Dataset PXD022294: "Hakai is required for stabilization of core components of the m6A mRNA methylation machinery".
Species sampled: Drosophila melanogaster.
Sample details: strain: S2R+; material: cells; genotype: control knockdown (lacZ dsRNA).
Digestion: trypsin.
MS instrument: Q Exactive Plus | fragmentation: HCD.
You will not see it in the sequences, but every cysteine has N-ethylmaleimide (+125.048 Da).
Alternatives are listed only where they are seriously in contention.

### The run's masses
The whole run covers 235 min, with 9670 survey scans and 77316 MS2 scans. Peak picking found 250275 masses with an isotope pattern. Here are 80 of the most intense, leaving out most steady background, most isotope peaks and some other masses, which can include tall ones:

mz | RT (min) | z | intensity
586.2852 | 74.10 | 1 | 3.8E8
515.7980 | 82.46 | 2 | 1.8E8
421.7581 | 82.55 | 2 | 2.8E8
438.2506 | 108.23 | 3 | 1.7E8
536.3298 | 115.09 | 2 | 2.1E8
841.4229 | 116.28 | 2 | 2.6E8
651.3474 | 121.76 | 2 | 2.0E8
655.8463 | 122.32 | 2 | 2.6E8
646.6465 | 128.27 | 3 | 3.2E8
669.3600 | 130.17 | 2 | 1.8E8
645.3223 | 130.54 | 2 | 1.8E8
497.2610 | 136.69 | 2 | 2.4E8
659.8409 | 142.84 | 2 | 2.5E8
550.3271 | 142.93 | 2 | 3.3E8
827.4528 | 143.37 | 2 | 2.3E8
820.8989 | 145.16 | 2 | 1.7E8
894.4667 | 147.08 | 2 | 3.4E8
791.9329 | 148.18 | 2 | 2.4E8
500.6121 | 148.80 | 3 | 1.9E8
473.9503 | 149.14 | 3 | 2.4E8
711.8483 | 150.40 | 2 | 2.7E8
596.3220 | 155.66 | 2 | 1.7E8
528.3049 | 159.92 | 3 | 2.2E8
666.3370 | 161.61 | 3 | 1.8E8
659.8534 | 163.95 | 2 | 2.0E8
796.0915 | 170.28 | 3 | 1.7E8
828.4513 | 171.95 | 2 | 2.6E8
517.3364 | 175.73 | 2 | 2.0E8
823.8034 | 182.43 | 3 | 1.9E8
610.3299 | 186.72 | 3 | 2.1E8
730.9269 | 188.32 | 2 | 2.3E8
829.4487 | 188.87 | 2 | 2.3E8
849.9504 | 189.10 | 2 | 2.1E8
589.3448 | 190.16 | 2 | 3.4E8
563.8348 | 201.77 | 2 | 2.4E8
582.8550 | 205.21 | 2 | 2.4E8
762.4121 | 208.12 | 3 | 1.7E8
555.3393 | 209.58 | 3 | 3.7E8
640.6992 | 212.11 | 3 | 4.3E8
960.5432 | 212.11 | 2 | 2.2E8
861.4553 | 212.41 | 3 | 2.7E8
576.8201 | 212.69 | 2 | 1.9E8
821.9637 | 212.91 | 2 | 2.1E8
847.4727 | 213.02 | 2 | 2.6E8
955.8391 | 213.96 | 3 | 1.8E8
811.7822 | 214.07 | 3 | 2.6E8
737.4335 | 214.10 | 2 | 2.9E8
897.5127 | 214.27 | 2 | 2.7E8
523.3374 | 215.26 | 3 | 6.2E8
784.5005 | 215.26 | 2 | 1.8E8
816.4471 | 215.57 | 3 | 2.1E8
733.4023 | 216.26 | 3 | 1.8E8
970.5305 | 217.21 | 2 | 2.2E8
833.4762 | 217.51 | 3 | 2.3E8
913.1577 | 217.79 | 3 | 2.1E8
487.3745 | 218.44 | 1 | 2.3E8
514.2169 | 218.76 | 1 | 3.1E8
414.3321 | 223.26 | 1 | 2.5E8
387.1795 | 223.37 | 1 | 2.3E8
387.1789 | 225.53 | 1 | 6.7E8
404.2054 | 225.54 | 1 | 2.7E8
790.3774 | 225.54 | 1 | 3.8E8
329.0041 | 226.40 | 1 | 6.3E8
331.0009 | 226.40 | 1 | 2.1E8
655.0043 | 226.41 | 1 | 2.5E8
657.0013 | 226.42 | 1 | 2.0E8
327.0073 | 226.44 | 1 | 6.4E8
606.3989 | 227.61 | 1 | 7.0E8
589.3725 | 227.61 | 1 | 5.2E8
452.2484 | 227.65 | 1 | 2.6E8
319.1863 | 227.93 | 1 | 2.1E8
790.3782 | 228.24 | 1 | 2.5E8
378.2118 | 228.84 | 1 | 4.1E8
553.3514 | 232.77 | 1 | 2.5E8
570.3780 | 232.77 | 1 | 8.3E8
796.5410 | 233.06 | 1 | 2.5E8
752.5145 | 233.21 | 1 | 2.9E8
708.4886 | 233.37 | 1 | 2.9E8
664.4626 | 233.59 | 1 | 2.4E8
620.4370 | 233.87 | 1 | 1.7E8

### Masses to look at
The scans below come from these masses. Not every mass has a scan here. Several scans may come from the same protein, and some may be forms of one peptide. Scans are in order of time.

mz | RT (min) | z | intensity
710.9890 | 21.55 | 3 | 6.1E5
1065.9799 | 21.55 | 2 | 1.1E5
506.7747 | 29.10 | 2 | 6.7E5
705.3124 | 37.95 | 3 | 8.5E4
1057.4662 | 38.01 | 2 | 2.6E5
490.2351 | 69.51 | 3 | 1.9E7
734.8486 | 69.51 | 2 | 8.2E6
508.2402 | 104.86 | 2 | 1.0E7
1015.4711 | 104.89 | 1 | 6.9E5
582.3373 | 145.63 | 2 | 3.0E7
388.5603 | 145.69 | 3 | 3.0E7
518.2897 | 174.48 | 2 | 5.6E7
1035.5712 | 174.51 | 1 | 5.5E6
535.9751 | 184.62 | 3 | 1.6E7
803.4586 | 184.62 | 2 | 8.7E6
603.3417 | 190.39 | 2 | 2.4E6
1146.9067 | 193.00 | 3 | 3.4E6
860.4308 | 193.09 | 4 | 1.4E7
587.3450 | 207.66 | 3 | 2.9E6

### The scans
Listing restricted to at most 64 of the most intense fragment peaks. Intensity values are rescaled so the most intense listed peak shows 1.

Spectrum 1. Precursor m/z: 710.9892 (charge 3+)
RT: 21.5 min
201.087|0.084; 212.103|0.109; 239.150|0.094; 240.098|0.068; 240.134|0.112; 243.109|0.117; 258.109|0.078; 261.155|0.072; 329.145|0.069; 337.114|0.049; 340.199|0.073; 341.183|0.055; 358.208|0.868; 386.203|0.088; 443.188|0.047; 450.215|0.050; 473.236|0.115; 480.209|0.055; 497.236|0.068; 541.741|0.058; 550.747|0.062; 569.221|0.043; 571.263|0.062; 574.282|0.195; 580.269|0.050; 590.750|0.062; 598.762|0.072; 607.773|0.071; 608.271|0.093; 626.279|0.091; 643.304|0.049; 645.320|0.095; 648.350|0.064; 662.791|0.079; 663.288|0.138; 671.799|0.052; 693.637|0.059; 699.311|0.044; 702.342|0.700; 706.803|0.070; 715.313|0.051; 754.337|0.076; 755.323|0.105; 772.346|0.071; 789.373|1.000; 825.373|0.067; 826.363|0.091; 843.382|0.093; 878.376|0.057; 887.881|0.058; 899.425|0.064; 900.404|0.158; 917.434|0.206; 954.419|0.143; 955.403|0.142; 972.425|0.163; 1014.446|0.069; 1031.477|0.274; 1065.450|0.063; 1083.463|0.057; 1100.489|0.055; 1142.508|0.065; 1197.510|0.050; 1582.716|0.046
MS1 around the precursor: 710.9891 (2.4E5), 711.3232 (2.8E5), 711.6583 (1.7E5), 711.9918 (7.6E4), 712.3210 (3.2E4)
Interpretation: QKEQEEAEQNQSGATDPNK
Probability: 99%
From: E3 SUMO-protein ligase RanBP2 (Nup358, A0A0B4K7J2)
Peak assignments: 201.087 = EA internal, 212.103 = PN internal, 239.150 = b2-H2O, 240.098 = EQ-H2O internal, 240.134 = b2-NH3, 243.109 = QN internal, 258.109 = EQ internal, 261.155 = y2, 329.145 = AEQ internal, 340.199 = y3-H2O, 341.183 = y3-NH3, 358.208 = y3, 386.203 = b3, 443.188 = AEQN internal, 450.215 = y9-H2O^2, 473.236 = y4, 497.236 = b4-NH3, 541.741 = b9-H2O^2, 550.747 = b9^2, 571.263 = y11-H2O^2, 574.282 = y5, 580.269 = y11^2, 598.762 = b10-H2O^2, 607.773 = b10^2, 608.271 = b10^2 iso1, 626.279 = b5-NH3, 643.304 = b5, 645.320 = y6, 662.791 = b11-H2O^2, 663.288 = b11-NH3^2, 671.799 = b11^2, 702.342 = y7, 706.803 = b12-NH3^2, 715.313 = b12^2, 754.337 = b6-H2O, 755.323 = b6-NH3, 772.346 = b6, 789.373 = y8, 825.373 = b7-H2O, 826.363 = b7-NH3, 843.382 = b7, 878.376 = b16-H2O^2, 899.425 = y9-H2O, 900.404 = y9-NH3, 917.434 = y9, 954.419 = b8-H2O, 955.403 = b8-NH3, 972.425 = b8, 1014.446 = y10-NH3, 1031.477 = y10, 1083.463 = b9-NH3, 1100.489 = b9, 1142.508 = y11-NH3, 1197.510 = b10-NH3

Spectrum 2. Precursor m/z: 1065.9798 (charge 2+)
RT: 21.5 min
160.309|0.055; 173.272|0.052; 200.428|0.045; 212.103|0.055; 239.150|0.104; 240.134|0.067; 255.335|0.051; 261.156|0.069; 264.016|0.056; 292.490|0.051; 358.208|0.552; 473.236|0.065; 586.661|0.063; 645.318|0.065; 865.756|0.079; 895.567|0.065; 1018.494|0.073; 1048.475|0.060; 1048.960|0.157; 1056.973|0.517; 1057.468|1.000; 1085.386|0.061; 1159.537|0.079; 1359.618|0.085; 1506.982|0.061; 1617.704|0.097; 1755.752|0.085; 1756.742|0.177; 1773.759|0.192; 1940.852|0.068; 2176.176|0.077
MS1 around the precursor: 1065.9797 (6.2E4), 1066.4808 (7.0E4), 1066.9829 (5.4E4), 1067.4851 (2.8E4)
The same neutral mass as scan 1, at another charge and at about the same time. Shared peaks include that scan's y2, y3, y4 and y6.
Interpretation: QKEQEEAEQNQSGATDPNK
Probability: 90%
From: E3 SUMO-protein ligase RanBP2 (Nup358, A0A0B4K7J2)
Peak assignments: 212.103 = PN internal, 239.150 = b2-H2O, 240.134 = b2-NH3, 261.156 = y2, 358.208 = y3, 473.236 = y4, 645.318 = y6, 1056.973 = precursor-H2O^2, 1057.468 = precursor-NH3^2, 1159.537 = y11, 1359.618 = y13, 1617.704 = y15, 1755.752 = b16-H2O, 1756.742 = b16-NH3, 1773.759 = b16

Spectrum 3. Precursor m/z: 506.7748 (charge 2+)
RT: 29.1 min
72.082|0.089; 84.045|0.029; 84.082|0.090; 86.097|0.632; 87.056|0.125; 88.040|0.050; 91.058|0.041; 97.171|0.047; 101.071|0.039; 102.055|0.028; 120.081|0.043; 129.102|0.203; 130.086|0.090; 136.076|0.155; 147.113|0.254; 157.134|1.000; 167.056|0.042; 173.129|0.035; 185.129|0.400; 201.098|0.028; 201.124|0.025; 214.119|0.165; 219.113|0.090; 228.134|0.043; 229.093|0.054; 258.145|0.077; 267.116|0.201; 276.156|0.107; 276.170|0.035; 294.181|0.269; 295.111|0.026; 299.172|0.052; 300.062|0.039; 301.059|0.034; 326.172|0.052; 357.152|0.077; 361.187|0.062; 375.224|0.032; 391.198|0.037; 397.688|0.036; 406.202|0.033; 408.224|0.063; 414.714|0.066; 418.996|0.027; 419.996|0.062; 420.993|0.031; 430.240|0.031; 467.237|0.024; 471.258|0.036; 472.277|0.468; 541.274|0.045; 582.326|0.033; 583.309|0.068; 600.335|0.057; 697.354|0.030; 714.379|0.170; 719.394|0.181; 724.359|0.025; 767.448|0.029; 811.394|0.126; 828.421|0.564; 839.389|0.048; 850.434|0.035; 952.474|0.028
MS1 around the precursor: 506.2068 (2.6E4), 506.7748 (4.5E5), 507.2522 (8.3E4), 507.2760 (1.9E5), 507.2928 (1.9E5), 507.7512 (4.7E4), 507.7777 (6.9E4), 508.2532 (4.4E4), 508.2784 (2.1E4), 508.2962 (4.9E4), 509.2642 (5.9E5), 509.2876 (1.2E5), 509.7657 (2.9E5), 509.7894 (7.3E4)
Interpretation: ALNNQPVEK
Probability: 99%
From: E3 SUMO-protein ligase RanBP2 (Nup358, A0A0B4K7J2)
Peak assignments: 72.082 = Imm-V, 84.045 = Imm-E-H2O, 84.082 = Imm-K-NH3, 86.097 = Imm-L/I, 87.056 = Imm-N, 101.071 = Imm-Q, 102.055 = Imm-E, 129.102 = y1-H2O, 130.086 = y1-NH3, 147.113 = y1, 157.134 = a2, 185.129 = b2, 201.098 = NN-CO internal, 228.134 = LN internal, 229.093 = NN internal, 258.145 = y2-H2O, 276.156 = y2, 299.172 = b3, 326.172 = PVE internal, 357.152 = NNQ internal, 375.224 = y3, 406.202 = y7-NH3^2, 414.714 = y7^2, 471.258 = y8^2, 472.277 = y4, 541.274 = b5, 582.326 = y5-H2O, 583.309 = y5-NH3, 600.335 = y5, 697.354 = y6-NH3, 714.379 = y6, 811.394 = y7-NH3, 828.421 = y7

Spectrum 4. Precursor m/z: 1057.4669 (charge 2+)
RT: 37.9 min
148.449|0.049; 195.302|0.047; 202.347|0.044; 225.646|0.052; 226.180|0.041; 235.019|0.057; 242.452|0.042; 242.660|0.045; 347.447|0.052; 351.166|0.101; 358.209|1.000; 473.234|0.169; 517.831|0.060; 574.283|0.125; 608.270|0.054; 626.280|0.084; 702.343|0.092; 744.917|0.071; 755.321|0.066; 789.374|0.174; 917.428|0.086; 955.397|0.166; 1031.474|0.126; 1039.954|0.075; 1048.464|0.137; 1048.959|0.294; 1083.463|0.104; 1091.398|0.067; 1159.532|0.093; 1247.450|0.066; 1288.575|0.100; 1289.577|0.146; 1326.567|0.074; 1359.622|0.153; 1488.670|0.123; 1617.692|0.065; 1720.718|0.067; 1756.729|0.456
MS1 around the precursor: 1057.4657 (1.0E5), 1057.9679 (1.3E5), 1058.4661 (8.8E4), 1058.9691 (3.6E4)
Against scan 2, the neutral mass is about 17.03 Da lighter. The peaks in common include that scan's y3, y4, y11, y13 and y15. Moved by the same mass: that scan's b16 to 1756.729.
Interpretation: [-17.0265]-QKEQEEAEQNQSGATDPNK
Probability: 99%
From: E3 SUMO-protein ligase RanBP2 (Nup358, A0A0B4K7J2)
Peak assignments: 351.166 = b3-H2O, 358.209 = y3, 473.234 = y4, 574.283 = y5, 608.270 = b5-H2O, 626.280 = b5, 702.343 = y7, 755.321 = b6, 789.374 = y8, 917.428 = y9, 955.397 = b8, 1031.474 = y10, 1048.464 = precursor-H2O^2, 1048.959 = precursor-NH3^2, 1083.463 = b9, 1159.532 = y11, 1288.575 = y12, 1289.577 = y12 iso1, 1359.622 = y13, 1488.670 = y14, 1617.692 = y15, 1756.729 = b16

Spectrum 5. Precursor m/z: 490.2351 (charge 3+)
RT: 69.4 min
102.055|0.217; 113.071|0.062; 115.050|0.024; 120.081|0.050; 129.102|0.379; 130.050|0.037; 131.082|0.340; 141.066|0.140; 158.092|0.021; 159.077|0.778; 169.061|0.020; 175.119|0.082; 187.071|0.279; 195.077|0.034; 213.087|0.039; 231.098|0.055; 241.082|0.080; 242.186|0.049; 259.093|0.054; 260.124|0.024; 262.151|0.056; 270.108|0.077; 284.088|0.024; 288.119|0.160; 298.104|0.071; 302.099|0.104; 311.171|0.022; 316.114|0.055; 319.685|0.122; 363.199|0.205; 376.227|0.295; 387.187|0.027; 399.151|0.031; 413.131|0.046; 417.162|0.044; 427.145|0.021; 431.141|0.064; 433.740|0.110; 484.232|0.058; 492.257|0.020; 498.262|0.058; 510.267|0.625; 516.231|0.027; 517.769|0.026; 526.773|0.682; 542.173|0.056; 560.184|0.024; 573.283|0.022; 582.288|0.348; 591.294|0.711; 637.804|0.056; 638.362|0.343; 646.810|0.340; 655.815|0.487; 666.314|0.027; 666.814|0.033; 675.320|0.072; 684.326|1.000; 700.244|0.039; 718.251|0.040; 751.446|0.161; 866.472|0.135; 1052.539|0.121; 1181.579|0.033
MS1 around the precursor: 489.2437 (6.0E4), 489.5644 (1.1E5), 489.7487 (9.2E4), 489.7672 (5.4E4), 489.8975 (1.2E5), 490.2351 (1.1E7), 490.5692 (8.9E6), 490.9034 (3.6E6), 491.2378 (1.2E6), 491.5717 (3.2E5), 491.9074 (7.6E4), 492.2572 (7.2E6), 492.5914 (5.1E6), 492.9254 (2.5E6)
Interpretation: TGEEGEDIKFTSR
Probability: 99%
From: E3 SUMO-protein ligase RanBP2 (Nup358, A0A0B4K7J2)
Peak assignments: 102.055 = Imm-E, 120.081 = Imm-F, 131.082 = a2, 141.066 = b2-H2O, 158.092 = y1-NH3, 159.077 = b2, 169.061 = GE-H2O internal, 175.119 = y1, 187.071 = GE internal, 231.098 = EE-CO internal, 241.082 = EE-H2O internal, 242.186 = IK internal, 259.093 = EE internal, 260.124 = a3, 262.151 = y2, 270.108 = b3-H2O, 284.088 = GED-H2O internal, 288.119 = b3, 298.104 = GEE-H2O internal, 302.099 = GED internal, 311.171 = y5-NH3^2, 316.114 = GEE internal, 319.685 = y5^2, 363.199 = y3, 376.227 = y6^2, 399.151 = b4-H2O, 417.162 = b4, 431.141 = EGED internal, 433.740 = y7^2, 484.232 = precursor-H2O^3, 492.257 = y4-H2O, 498.262 = y8^2, 510.267 = y4, 517.769 = y9-H2O^2, 526.773 = y9^2, 582.288 = y10-H2O^2, 591.294 = y10^2, 638.362 = y5, 646.810 = y11-H2O^2, 655.815 = y11^2, 675.320 = y12-H2O^2, 684.326 = y12^2, 700.244 = b7-H2O, 718.251 = b7, 751.446 = y6, 866.472 = y7, 1052.539 = y9, 1181.579 = y10

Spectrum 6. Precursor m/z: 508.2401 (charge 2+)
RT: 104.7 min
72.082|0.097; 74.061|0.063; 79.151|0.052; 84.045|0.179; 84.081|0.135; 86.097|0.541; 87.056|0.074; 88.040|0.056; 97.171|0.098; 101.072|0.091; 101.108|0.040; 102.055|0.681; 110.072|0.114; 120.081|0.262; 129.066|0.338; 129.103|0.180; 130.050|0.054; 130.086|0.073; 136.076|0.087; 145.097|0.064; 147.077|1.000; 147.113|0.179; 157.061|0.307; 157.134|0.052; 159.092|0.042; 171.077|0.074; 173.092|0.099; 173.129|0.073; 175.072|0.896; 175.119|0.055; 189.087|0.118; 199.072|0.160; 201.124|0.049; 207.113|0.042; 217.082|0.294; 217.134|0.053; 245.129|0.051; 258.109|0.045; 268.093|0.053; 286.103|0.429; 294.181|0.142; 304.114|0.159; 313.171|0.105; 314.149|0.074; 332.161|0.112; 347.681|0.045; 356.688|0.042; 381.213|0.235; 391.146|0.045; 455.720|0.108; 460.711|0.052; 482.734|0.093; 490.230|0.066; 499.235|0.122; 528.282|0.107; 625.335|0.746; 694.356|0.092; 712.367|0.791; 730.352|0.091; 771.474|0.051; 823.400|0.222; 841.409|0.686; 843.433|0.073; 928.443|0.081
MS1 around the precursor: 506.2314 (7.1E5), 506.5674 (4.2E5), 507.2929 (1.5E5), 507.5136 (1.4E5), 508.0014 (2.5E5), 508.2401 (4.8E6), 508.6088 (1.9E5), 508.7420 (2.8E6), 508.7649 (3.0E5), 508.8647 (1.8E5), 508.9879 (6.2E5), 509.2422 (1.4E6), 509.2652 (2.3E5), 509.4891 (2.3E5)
Interpretation: SSESPFSFK
Probability: 99%
From: E3 SUMO-protein ligase RanBP2 (Nup358, A0A0B4K7J2)
Peak assignments: 84.045 = Imm-E-H2O, 84.081 = Imm-K-NH3, 101.108 = Imm-K, 102.055 = Imm-E, 120.081 = Imm-F, 129.103 = y1-H2O, 130.086 = y1-NH3, 147.077 = a2, 147.113 = y1, 157.061 = b2-H2O, 175.072 = b2, 189.087 = SE-CO internal, 199.072 = SE-H2O internal, 217.082 = SE internal, 217.134 = PF-CO internal, 245.129 = PF internal, 286.103 = b3-H2O, 294.181 = y2, 304.114 = b3, 313.171 = y5^2, 314.149 = SPF-H2O internal, 332.161 = SPF internal, 347.681 = y6-H2O^2, 356.688 = y6^2, 381.213 = y3, 391.146 = b4, 455.720 = y8-H2O^2, 499.235 = precursor-H2O^2, 528.282 = y4, 625.335 = y5, 694.356 = y6-H2O, 712.367 = y6, 823.400 = y7-H2O, 841.409 = y7, 928.443 = y8

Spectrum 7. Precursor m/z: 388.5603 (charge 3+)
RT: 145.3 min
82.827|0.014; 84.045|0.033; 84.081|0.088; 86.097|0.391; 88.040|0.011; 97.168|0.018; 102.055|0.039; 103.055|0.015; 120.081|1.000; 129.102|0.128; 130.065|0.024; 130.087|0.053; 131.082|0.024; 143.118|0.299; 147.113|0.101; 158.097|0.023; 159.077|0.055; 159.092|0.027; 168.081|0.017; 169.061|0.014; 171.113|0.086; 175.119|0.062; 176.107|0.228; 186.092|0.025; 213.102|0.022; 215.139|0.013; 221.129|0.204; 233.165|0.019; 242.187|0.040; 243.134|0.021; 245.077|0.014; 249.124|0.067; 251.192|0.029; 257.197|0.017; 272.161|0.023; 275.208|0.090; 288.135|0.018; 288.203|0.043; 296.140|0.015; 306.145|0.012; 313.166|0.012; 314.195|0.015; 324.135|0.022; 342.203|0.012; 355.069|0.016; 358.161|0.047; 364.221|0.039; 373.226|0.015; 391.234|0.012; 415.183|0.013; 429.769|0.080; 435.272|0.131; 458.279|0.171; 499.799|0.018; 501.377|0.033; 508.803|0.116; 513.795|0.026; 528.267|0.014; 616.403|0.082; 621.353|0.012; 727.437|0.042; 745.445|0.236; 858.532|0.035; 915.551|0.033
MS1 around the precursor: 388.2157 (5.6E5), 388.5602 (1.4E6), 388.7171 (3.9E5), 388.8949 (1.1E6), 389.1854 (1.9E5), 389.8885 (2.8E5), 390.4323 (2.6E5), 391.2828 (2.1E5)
Interpretation: FTGLEDLLKK
Probability: 99%
From: E3 SUMO-protein ligase RanBP2 (Nup358, A0A0B4K7J2)
Peak assignments: 84.045 = Imm-E-H2O, 84.081 = Imm-K-NH3, 86.097 = Imm-L/I, 88.040 = Imm-D, 102.055 = Imm-E, 120.081 = Imm-F, 129.102 = y1-H2O, 130.087 = y1-NH3, 131.082 = TG-CO internal, 143.118 = GL-CO internal, 147.113 = y1, 159.077 = TG internal, 171.113 = GL internal, 215.139 = LE-CO internal, 221.129 = a2, 242.187 = LK internal, 243.134 = LE internal, 245.077 = ED internal, 249.124 = b2, 251.192 = y4^2, 257.197 = y2-H2O, 272.161 = TGL internal, 275.208 = y2, 288.135 = b3-H2O, 306.145 = b3, 342.203 = DLL internal, 358.161 = LED internal, 364.221 = y6-H2O^2, 373.226 = y6^2, 415.183 = GLED internal, 429.769 = y7^2, 458.279 = y8^2, 499.799 = y9-H2O^2, 501.377 = y4, 508.803 = y9^2, 616.403 = y5, 727.437 = y6-H2O, 745.445 = y6, 858.532 = y7, 915.551 = y8

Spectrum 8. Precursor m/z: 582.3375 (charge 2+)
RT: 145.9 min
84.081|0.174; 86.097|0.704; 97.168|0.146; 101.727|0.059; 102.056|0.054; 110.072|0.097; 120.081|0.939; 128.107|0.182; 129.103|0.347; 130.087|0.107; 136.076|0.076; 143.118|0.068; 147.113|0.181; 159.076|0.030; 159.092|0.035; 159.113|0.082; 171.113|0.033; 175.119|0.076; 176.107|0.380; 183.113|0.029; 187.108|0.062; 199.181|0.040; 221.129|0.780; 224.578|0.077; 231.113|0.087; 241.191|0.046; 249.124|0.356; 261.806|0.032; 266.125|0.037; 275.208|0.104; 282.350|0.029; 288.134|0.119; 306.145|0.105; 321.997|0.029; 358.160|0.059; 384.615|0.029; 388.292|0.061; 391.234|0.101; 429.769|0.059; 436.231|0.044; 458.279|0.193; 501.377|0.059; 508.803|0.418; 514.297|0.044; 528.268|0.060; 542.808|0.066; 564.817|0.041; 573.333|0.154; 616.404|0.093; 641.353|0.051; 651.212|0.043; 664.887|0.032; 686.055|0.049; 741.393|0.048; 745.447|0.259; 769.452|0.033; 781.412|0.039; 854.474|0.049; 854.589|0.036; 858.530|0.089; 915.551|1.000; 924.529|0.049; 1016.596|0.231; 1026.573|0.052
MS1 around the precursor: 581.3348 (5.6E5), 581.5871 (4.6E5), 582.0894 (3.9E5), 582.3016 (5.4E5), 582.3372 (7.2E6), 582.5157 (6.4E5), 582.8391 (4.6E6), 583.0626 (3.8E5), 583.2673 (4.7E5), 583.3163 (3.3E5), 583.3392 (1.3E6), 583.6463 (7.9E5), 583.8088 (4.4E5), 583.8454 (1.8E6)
The same neutral mass as scan 7, at another charge. Shared peaks include that scan's y4, y5, y6, y7, y7^2, y8, y8^2 and y9^2.
Interpretation: FTGLEDLLKK
Probability: 99%
From: E3 SUMO-protein ligase RanBP2 (Nup358, A0A0B4K7J2)
Peak assignments: 84.081 = Imm-K-NH3, 86.097 = Imm-L/I, 102.056 = Imm-E, 120.081 = Imm-F, 129.103 = y1-H2O, 130.087 = y1-NH3, 143.118 = GL-CO internal, 147.113 = y1, 159.076 = TG internal, 171.113 = GL internal, 221.129 = a2, 231.113 = b2-H2O, 249.124 = b2, 275.208 = y2, 288.134 = b3-H2O, 306.145 = b3, 358.160 = LED internal, 388.292 = y3, 429.769 = y7^2, 458.279 = y8^2, 501.377 = y4, 508.803 = y9^2, 573.333 = precursor-H2O^2, 616.404 = y5, 745.447 = y6, 858.530 = y7, 915.551 = y8, 1016.596 = y9

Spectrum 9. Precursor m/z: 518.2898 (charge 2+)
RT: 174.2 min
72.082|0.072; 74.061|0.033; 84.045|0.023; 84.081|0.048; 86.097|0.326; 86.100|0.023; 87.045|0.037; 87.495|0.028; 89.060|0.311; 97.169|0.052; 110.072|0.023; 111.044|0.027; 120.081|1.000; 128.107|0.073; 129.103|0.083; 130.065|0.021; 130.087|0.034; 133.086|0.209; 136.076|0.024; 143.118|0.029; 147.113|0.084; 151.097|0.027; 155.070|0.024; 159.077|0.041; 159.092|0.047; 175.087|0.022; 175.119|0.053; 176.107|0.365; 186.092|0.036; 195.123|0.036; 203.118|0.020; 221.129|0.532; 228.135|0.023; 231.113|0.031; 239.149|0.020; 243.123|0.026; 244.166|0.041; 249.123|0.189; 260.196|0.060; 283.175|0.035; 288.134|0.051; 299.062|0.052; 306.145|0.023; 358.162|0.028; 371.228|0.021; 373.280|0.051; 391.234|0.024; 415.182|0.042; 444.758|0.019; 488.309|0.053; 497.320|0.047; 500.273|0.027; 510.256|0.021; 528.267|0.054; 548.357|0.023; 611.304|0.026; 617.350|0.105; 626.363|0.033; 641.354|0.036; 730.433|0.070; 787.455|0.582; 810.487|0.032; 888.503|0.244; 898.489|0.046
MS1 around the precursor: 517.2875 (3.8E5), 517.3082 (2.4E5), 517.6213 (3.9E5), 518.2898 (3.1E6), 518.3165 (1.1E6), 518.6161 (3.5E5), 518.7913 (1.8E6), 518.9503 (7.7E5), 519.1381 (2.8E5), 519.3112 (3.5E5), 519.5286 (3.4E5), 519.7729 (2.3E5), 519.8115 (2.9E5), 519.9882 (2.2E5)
Against scan 7, this peptide measures about 128.09 Da lighter. The peaks in common include scan 7's b2, b3 and y1. Shifted by that mass: that scan's y4 to 373.280 (y3 here), y5 to 488.309 (y4 here), y6 to 617.350 (y5 here), y7 to 730.433 (y6 here), y8 to 787.455 (y7 here).
Interpretation: FTGLEDLLK
Probability: 99%
From: E3 SUMO-protein ligase RanBP2 (Nup358, A0A0B4K7J2)
Peak assignments: 74.061 = Imm-T, 84.045 = Imm-E-H2O, 84.081 = Imm-K-NH3, 86.097 = Imm-L/I, 120.081 = Imm-F, 129.103 = y1-H2O, 130.087 = y1-NH3, 147.113 = y1, 159.077 = TG internal, 221.129 = a2, 231.113 = b2-H2O, 249.123 = b2, 260.196 = y2, 288.134 = b3-H2O, 306.145 = b3, 358.162 = LED internal, 373.280 = y3, 415.182 = GLED internal, 444.758 = y8^2, 488.309 = y4, 617.350 = y5, 730.433 = y6, 787.455 = y7, 888.503 = y8

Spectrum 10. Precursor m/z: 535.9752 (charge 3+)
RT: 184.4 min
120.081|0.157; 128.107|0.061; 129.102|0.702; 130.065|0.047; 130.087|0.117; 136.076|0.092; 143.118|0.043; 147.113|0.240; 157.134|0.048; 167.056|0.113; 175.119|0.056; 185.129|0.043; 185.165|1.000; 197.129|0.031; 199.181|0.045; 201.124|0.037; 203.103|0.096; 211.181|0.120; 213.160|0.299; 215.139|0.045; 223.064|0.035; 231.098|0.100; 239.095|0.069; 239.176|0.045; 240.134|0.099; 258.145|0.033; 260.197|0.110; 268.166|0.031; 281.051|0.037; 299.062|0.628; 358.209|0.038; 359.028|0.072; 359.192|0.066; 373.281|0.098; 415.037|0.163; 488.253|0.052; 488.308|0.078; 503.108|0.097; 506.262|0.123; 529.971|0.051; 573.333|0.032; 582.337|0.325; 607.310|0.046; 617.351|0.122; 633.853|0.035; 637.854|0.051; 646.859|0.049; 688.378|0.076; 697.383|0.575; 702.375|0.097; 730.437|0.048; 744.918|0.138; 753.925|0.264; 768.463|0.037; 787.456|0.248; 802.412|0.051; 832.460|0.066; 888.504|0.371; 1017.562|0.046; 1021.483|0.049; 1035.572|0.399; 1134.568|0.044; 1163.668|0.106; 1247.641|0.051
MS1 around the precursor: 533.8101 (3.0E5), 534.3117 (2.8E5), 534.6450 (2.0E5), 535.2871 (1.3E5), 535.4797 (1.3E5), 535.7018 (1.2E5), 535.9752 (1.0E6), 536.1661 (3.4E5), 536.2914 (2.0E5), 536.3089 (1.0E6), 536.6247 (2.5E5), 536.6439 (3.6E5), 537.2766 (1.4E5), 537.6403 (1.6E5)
Against scan 9, the neutral mass is about 570.34 Da heavier. The peaks in common include that scan's y1, y2, y3, y4, y5, y6, y7 and y8.
Interpretation: VLTEKFTGLEDLLK
Probability: 99%
From: E3 SUMO-protein ligase RanBP2 (Nup358, A0A0B4K7J2)
Peak assignments: 120.081 = Imm-F, 129.102 = y1-H2O, 130.087 = y1-NH3, 147.113 = y1, 185.165 = a2, 197.129 = LT-H2O internal, 203.103 = TE-CO internal, 213.160 = b2, 215.139 = LT internal, 231.098 = TE internal, 240.134 = EK-H2O internal, 258.145 = EK internal, 260.197 = y2, 359.192 = TEK internal, 373.281 = y3, 488.308 = y4, 506.262 = TEKF internal, 529.971 = precursor-H2O^3, 573.333 = y10-H2O^2, 582.337 = y10^2, 617.351 = y5, 637.854 = y11-H2O^2, 646.859 = y11^2, 688.378 = y12-H2O^2, 697.383 = y12^2, 730.437 = y6, 744.918 = y13-H2O^2, 753.925 = y13^2, 787.456 = y7, 888.504 = y8, 1017.562 = y9-H2O, 1035.572 = y9, 1163.668 = y10

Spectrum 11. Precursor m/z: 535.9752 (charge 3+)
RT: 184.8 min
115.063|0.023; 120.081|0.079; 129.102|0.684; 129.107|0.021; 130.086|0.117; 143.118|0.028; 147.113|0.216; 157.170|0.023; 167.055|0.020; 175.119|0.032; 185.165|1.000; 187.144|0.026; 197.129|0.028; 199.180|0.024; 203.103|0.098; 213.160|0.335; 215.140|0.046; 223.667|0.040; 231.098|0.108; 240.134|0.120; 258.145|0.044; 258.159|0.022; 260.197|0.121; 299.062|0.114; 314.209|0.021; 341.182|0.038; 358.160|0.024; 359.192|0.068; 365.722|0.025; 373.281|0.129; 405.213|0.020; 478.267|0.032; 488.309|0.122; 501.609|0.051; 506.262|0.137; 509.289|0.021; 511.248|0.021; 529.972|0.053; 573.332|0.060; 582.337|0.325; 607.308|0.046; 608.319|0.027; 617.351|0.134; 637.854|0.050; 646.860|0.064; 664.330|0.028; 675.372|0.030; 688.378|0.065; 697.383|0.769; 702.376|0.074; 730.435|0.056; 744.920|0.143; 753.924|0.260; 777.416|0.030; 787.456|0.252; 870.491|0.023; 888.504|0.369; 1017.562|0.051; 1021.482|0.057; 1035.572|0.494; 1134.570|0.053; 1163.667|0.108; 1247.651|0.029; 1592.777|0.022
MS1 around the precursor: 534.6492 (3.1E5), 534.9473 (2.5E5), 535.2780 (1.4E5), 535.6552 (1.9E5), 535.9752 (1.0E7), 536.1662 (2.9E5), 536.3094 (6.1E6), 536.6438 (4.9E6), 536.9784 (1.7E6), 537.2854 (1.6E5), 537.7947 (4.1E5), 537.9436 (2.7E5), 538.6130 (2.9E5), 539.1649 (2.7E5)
Same precursor as scan 10 and at about the same time. Shared peaks include that scan's y7, y8, y9, y10, y10^2, y11^2, y12^2 and y13^2.
Interpretation: VLTEKFTGLEDLLK
Probability: 99%
From: E3 SUMO-protein ligase RanBP2 (Nup358, A0A0B4K7J2)
Peak assignments: 120.081 = Imm-F, 129.102 = y1-H2O, 130.086 = y1-NH3, 147.113 = y1, 185.165 = a2, 187.144 = y3^2, 197.129 = LT-H2O internal, 203.103 = TE-CO internal, 213.160 = b2, 215.140 = LT internal, 231.098 = TE internal, 240.134 = EK-H2O internal, 258.145 = EK internal, 260.197 = y2, 314.209 = b3, 341.182 = TEK-H2O internal, 358.160 = LED internal, 359.192 = TEK internal, 365.722 = y6^2, 373.281 = y3, 405.213 = EKF internal, 488.309 = y4, 506.262 = TEKF internal, 509.289 = y9-H2O^2, 529.972 = precursor-H2O^3, 573.332 = y10-H2O^2, 582.337 = y10^2, 608.319 = b11-H2O^2, 617.351 = y5, 637.854 = y11-H2O^2, 646.860 = y11^2, 688.378 = y12-H2O^2, 697.383 = y12^2, 730.435 = y6, 744.920 = y13-H2O^2, 753.924 = y13^2, 787.456 = y7, 870.491 = y8-H2O, 888.504 = y8, 1017.562 = y9-H2O, 1035.572 = y9, 1163.667 = y10

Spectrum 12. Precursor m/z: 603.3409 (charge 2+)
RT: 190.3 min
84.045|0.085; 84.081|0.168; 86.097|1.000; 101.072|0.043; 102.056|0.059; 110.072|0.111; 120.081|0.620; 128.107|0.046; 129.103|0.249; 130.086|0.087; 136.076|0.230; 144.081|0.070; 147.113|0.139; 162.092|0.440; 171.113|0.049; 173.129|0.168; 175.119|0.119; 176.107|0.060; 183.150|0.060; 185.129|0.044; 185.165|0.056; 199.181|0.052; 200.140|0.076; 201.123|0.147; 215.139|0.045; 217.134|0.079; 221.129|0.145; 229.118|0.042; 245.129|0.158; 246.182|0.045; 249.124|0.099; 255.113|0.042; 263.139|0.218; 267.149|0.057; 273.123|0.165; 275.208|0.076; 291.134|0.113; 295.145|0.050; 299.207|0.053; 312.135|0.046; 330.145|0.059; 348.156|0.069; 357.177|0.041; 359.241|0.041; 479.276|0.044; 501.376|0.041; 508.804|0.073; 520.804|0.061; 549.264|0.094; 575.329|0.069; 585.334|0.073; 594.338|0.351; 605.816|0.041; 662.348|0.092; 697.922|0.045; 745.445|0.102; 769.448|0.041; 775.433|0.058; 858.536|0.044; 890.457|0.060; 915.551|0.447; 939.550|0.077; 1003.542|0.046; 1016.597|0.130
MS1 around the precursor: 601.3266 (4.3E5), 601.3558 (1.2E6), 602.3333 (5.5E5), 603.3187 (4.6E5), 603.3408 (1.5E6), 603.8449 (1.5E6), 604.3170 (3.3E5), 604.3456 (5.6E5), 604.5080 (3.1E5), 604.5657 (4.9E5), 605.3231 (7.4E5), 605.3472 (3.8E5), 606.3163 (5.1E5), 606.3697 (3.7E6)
Compared with scan 8, this peptide measures about 42.01 Da heavier. Shared peaks include that scan's y1, y2, y4, y6, y7, y8, y9 and y9^2. Shifted by that mass: that scan's b2 to 291.134, b3 to 348.156.
Interpretation: [+42.0106]-FTGLEDLLKK
Probability: 85%
From: E3 SUMO-protein ligase RanBP2 (Nup358, A0A0B4K7J2)
Peak assignments: 84.045 = Imm-E-H2O, 84.081 = Imm-K-NH3, 86.097 = Imm-L/I, 102.056 = Imm-E, 120.081 = Imm-F, 129.103 = y1-H2O, 130.086 = y1-NH3, 147.113 = y1, 162.092 = a1, 171.113 = GL internal, 201.123 = DL-CO internal, 229.118 = DL internal, 263.139 = a2, 273.123 = b2-H2O, 275.208 = y2, 291.134 = b2, 330.145 = b3-H2O, 348.156 = b3, 501.376 = y4, 508.804 = y9^2, 594.338 = precursor-H2O^2, 745.445 = y6, 858.536 = y7, 915.551 = y8, 1016.597 = y9

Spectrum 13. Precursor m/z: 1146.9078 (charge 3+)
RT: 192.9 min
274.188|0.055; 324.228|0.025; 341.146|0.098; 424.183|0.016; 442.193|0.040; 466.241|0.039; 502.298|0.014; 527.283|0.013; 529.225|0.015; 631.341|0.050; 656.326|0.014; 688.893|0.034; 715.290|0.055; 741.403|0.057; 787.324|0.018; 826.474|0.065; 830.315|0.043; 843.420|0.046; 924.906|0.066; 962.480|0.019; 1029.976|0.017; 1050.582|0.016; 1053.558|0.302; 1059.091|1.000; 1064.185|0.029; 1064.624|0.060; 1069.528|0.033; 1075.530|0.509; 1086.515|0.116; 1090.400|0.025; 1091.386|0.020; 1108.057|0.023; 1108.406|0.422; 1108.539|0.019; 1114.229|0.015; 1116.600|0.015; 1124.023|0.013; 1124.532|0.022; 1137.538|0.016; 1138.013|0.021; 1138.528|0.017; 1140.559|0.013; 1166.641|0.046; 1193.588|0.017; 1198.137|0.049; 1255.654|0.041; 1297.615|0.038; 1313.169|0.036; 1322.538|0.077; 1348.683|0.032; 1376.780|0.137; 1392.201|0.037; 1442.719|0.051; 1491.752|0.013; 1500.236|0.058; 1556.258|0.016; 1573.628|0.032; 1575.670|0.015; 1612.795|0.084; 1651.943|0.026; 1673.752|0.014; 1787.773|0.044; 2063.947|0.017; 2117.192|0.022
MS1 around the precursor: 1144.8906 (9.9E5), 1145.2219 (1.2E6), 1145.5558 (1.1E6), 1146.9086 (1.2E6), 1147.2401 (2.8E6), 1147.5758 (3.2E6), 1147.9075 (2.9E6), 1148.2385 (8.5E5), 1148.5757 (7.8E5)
Interpretation: TLPQDTSADDYDPRPDFKPIIPLPDEVEVR
Probability: 99%
From: E3 SUMO-protein ligase RanBP2 (Nup358, A0A0B4K7J2)
Peak assignments: 274.188 = y2, 324.228 = PII internal, 341.146 = PQD internal, 442.193 = PQDT internal, 466.241 = DPRP internal, 502.298 = y4, 527.283 = y9^2, 529.225 = PQDTS internal, 631.341 = y5, 656.326 = b6, 688.893 = y12^2, 741.403 = PRPDFK internal, 826.474 = y14^2, 843.420 = y7, 1050.582 = y18-NH3^2, 1053.558 = y9, 1059.091 = y18^2, 1075.530 = y28^3, 1116.600 = y19^2, 1166.641 = y10, 1193.588 = b21^2, 1198.137 = y20^2, 1255.654 = y21^2, 1313.169 = y22^2, 1322.538 = b12, 1348.683 = y23^2, 1376.780 = y12, 1392.201 = y24^2, 1442.719 = y25^2, 1500.236 = y26^2, 1612.795 = y28^2, 1651.943 = y14, 1787.773 = b16, 2117.192 = y18

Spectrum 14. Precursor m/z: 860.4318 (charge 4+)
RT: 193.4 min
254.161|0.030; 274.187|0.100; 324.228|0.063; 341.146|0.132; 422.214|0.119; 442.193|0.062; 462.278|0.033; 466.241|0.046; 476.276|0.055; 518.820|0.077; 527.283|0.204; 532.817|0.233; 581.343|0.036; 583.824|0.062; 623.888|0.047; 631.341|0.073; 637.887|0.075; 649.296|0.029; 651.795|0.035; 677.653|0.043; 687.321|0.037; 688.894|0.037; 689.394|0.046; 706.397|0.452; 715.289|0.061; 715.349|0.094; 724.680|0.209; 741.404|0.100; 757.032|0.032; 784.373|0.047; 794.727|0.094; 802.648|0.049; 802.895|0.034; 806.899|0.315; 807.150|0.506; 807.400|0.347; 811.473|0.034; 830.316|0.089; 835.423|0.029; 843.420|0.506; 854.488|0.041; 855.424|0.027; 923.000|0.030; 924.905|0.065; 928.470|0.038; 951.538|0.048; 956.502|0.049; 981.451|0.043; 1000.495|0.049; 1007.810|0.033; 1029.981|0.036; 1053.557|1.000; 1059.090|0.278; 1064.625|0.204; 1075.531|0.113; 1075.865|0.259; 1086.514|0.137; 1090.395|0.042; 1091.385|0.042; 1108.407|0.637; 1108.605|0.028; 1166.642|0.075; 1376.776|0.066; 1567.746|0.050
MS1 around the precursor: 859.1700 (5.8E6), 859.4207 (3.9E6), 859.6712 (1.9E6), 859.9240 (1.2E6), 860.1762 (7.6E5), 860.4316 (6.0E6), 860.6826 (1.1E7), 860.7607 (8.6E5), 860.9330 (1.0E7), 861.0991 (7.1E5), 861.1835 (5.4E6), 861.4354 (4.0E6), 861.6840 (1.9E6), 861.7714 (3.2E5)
The same neutral mass as scan 13, at another charge and at about the same time. Shared peaks include scan 13's y7, y9, y9^2, y10, y12, y12^2, y18^2 and y28^3.
Interpretation: TLPQDTSADDYDPRPDFKPIIPLPDEVEVR
Probability: 90%
From: E3 SUMO-protein ligase RanBP2 (Nup358, A0A0B4K7J2)
Peak assignments: 274.187 = y2, 324.228 = PII internal, 341.146 = PQD internal, 422.214 = y7^2, 442.193 = PQDT internal, 466.241 = DPRP internal, 527.283 = y9^2, 583.824 = y10^2, 631.341 = y5, 688.894 = y12^2, 689.394 = y12^2 iso1, 706.397 = y18^3, 741.404 = PRPDFK internal, 806.899 = y28^4, 807.150 = y28^4 iso1, 807.400 = y28^4 iso2, 843.420 = y7, 928.470 = y24^3, 956.502 = y8, 1000.495 = y26^3, 1053.557 = y9, 1059.090 = y18^2, 1075.531 = y28^3, 1075.865 = y28^3 iso1, 1166.642 = y10, 1376.776 = y12

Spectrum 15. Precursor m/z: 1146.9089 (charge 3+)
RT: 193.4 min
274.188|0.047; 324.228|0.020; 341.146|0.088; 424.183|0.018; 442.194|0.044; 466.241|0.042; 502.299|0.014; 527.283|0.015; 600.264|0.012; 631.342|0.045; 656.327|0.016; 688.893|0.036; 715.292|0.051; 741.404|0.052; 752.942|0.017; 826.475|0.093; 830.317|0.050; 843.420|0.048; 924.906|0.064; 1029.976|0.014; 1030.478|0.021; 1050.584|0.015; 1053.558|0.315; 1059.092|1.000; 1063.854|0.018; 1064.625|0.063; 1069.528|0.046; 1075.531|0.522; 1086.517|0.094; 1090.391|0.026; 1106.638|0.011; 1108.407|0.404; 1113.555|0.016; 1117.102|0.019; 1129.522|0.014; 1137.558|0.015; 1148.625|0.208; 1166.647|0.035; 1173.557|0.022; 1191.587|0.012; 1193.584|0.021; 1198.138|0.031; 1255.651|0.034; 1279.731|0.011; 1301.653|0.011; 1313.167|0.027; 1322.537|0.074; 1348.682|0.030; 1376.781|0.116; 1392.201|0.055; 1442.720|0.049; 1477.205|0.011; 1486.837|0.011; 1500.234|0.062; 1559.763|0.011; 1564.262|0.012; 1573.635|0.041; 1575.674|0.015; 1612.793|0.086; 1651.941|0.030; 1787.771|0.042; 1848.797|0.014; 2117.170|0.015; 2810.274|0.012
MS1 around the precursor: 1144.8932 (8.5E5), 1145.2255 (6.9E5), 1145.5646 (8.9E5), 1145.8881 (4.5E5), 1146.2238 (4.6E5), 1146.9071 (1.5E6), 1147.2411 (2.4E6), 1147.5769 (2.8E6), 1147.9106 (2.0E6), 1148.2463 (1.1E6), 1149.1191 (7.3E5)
The same precursor as scan 13 and at about the same time. Shared peaks include that scan's y21^2, y22^2, y23^2, y24^2, y25^2, y26^2, y28^2 and y28^3.
Interpretation: TLPQDTSADDYDPRPDFKPIIPLPDEVEVR
Probability: 99%
From: E3 SUMO-protein ligase RanBP2 (Nup358, A0A0B4K7J2)
Peak assignments: 274.188 = y2, 324.228 = PII internal, 341.146 = PQD internal, 442.194 = PQDT internal, 466.241 = DPRP internal, 502.299 = y4, 527.283 = y9^2, 600.264 = PQDTSA internal, 631.342 = y5, 656.327 = b6, 688.893 = y12^2, 741.404 = PRPDFK internal, 752.942 = y13^2, 826.475 = y14^2, 843.420 = y7, 1050.584 = y18-NH3^2, 1053.558 = y9, 1059.092 = y18^2, 1075.531 = y28^3, 1148.625 = y10-H2O, 1166.647 = y10, 1193.584 = b21^2, 1198.138 = y20^2, 1255.651 = y21^2, 1279.731 = y11, 1313.167 = y22^2, 1322.537 = b12, 1348.682 = y23^2, 1376.781 = y12, 1392.201 = y24^2, 1442.720 = y25^2, 1500.234 = y26^2, 1564.262 = y27^2, 1612.793 = y28^2, 1651.941 = y14, 1787.771 = b16, 2117.170 = y18

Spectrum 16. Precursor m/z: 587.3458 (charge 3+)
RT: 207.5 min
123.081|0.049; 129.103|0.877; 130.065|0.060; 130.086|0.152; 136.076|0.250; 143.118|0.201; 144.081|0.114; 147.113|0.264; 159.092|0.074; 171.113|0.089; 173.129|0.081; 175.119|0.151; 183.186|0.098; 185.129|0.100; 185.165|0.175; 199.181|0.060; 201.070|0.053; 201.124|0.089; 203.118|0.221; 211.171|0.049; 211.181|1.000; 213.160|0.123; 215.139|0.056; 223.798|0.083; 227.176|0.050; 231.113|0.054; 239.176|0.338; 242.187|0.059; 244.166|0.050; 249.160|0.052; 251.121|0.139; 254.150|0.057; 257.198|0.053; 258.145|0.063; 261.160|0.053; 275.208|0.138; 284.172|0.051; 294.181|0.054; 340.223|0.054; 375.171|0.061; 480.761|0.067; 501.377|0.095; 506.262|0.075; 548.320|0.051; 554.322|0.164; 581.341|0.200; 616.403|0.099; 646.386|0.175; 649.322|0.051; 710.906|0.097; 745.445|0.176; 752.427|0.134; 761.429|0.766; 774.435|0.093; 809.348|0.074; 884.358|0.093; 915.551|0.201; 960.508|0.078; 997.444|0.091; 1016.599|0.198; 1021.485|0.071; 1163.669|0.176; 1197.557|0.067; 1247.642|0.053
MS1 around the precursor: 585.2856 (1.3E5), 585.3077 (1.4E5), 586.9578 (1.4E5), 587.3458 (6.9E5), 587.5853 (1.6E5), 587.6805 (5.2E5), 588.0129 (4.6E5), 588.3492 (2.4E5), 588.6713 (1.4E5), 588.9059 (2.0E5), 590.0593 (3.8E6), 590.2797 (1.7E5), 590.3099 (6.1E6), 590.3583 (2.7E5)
Compared with scan 8, the neutral mass is about 596.36 Da heavier. The peaks in common include scan 8's y1, y2, y4, y5, y6, y8 and y9.
Interpretation: [+26.0157]-VLTEKFTGLEDLLKK
Probability: 85%
From: E3 SUMO-protein ligase RanBP2 (Nup358, A0A0B4K7J2)
Peak assignments: 129.103 = y1-H2O, 130.086 = y1-NH3, 143.118 = GL-CO internal, 147.113 = y1, 171.113 = GL internal, 199.181 = LL-CO internal, 211.181 = a2, 215.139 = LT internal, 227.176 = LL internal, 239.176 = b2, 242.187 = LK internal, 257.198 = y2-H2O, 258.145 = EK internal, 275.208 = y2, 340.223 = b3, 501.377 = y4, 506.262 = TEKF internal, 581.341 = precursor-H2O^3, 616.403 = y5, 646.386 = y11^2, 710.906 = y12^2, 745.445 = y6, 752.427 = y13-H2O^2, 761.429 = y13^2, 915.551 = y8, 1016.599 = y9, 1163.669 = y10

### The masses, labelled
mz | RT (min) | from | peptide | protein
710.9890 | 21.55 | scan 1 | QKEQEEAEQNQSGATDPNK | Nup358
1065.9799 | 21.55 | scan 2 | QKEQEEAEQNQSGATDPNK | Nup358
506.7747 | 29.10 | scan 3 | ALNNQPVEK | Nup358
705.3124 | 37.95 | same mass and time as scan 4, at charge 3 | [-17.0265]-QKEQEEAEQNQSGATDPNK | Nup358
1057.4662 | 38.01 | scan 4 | [-17.0265]-QKEQEEAEQNQSGATDPNK | Nup358
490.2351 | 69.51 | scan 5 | TGEEGEDIKFTSR | Nup358
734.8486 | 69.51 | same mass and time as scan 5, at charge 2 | TGEEGEDIKFTSR | Nup358
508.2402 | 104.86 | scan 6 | SSESPFSFK | Nup358
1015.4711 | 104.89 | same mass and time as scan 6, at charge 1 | SSESPFSFK | Nup358
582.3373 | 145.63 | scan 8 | FTGLEDLLKK | Nup358
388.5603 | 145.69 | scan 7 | FTGLEDLLKK | Nup358
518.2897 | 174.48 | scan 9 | FTGLEDLLK | Nup358
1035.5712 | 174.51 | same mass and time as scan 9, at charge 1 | FTGLEDLLK | Nup358
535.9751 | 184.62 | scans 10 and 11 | VLTEKFTGLEDLLK | Nup358
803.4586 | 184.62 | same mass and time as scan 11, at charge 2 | VLTEKFTGLEDLLK | Nup358
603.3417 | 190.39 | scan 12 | [+42.0106]-FTGLEDLLKK | Nup358
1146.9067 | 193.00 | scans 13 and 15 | TLPQDTSADDYDPRPDFKPIIPLPDEVEVR | Nup358
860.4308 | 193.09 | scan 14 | TLPQDTSADDYDPRPDFKPIIPLPDEVEVR | Nup358
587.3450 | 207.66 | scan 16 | [+26.0157]-VLTEKFTGLEDLLKK | Nup358

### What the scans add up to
- Scans 1, 2, 3, 4, 5, 6, 7, 8, 9, 10, 11, 12, 13, 14, 15 and 16: 9 peptides of E3 SUMO-protein ligase RanBP2 (Nup358, A0A0B4K7J2). These scans cover residues 890-904, 1177-1185, 1256-1264 and 1275-1336 of its 2718 residues.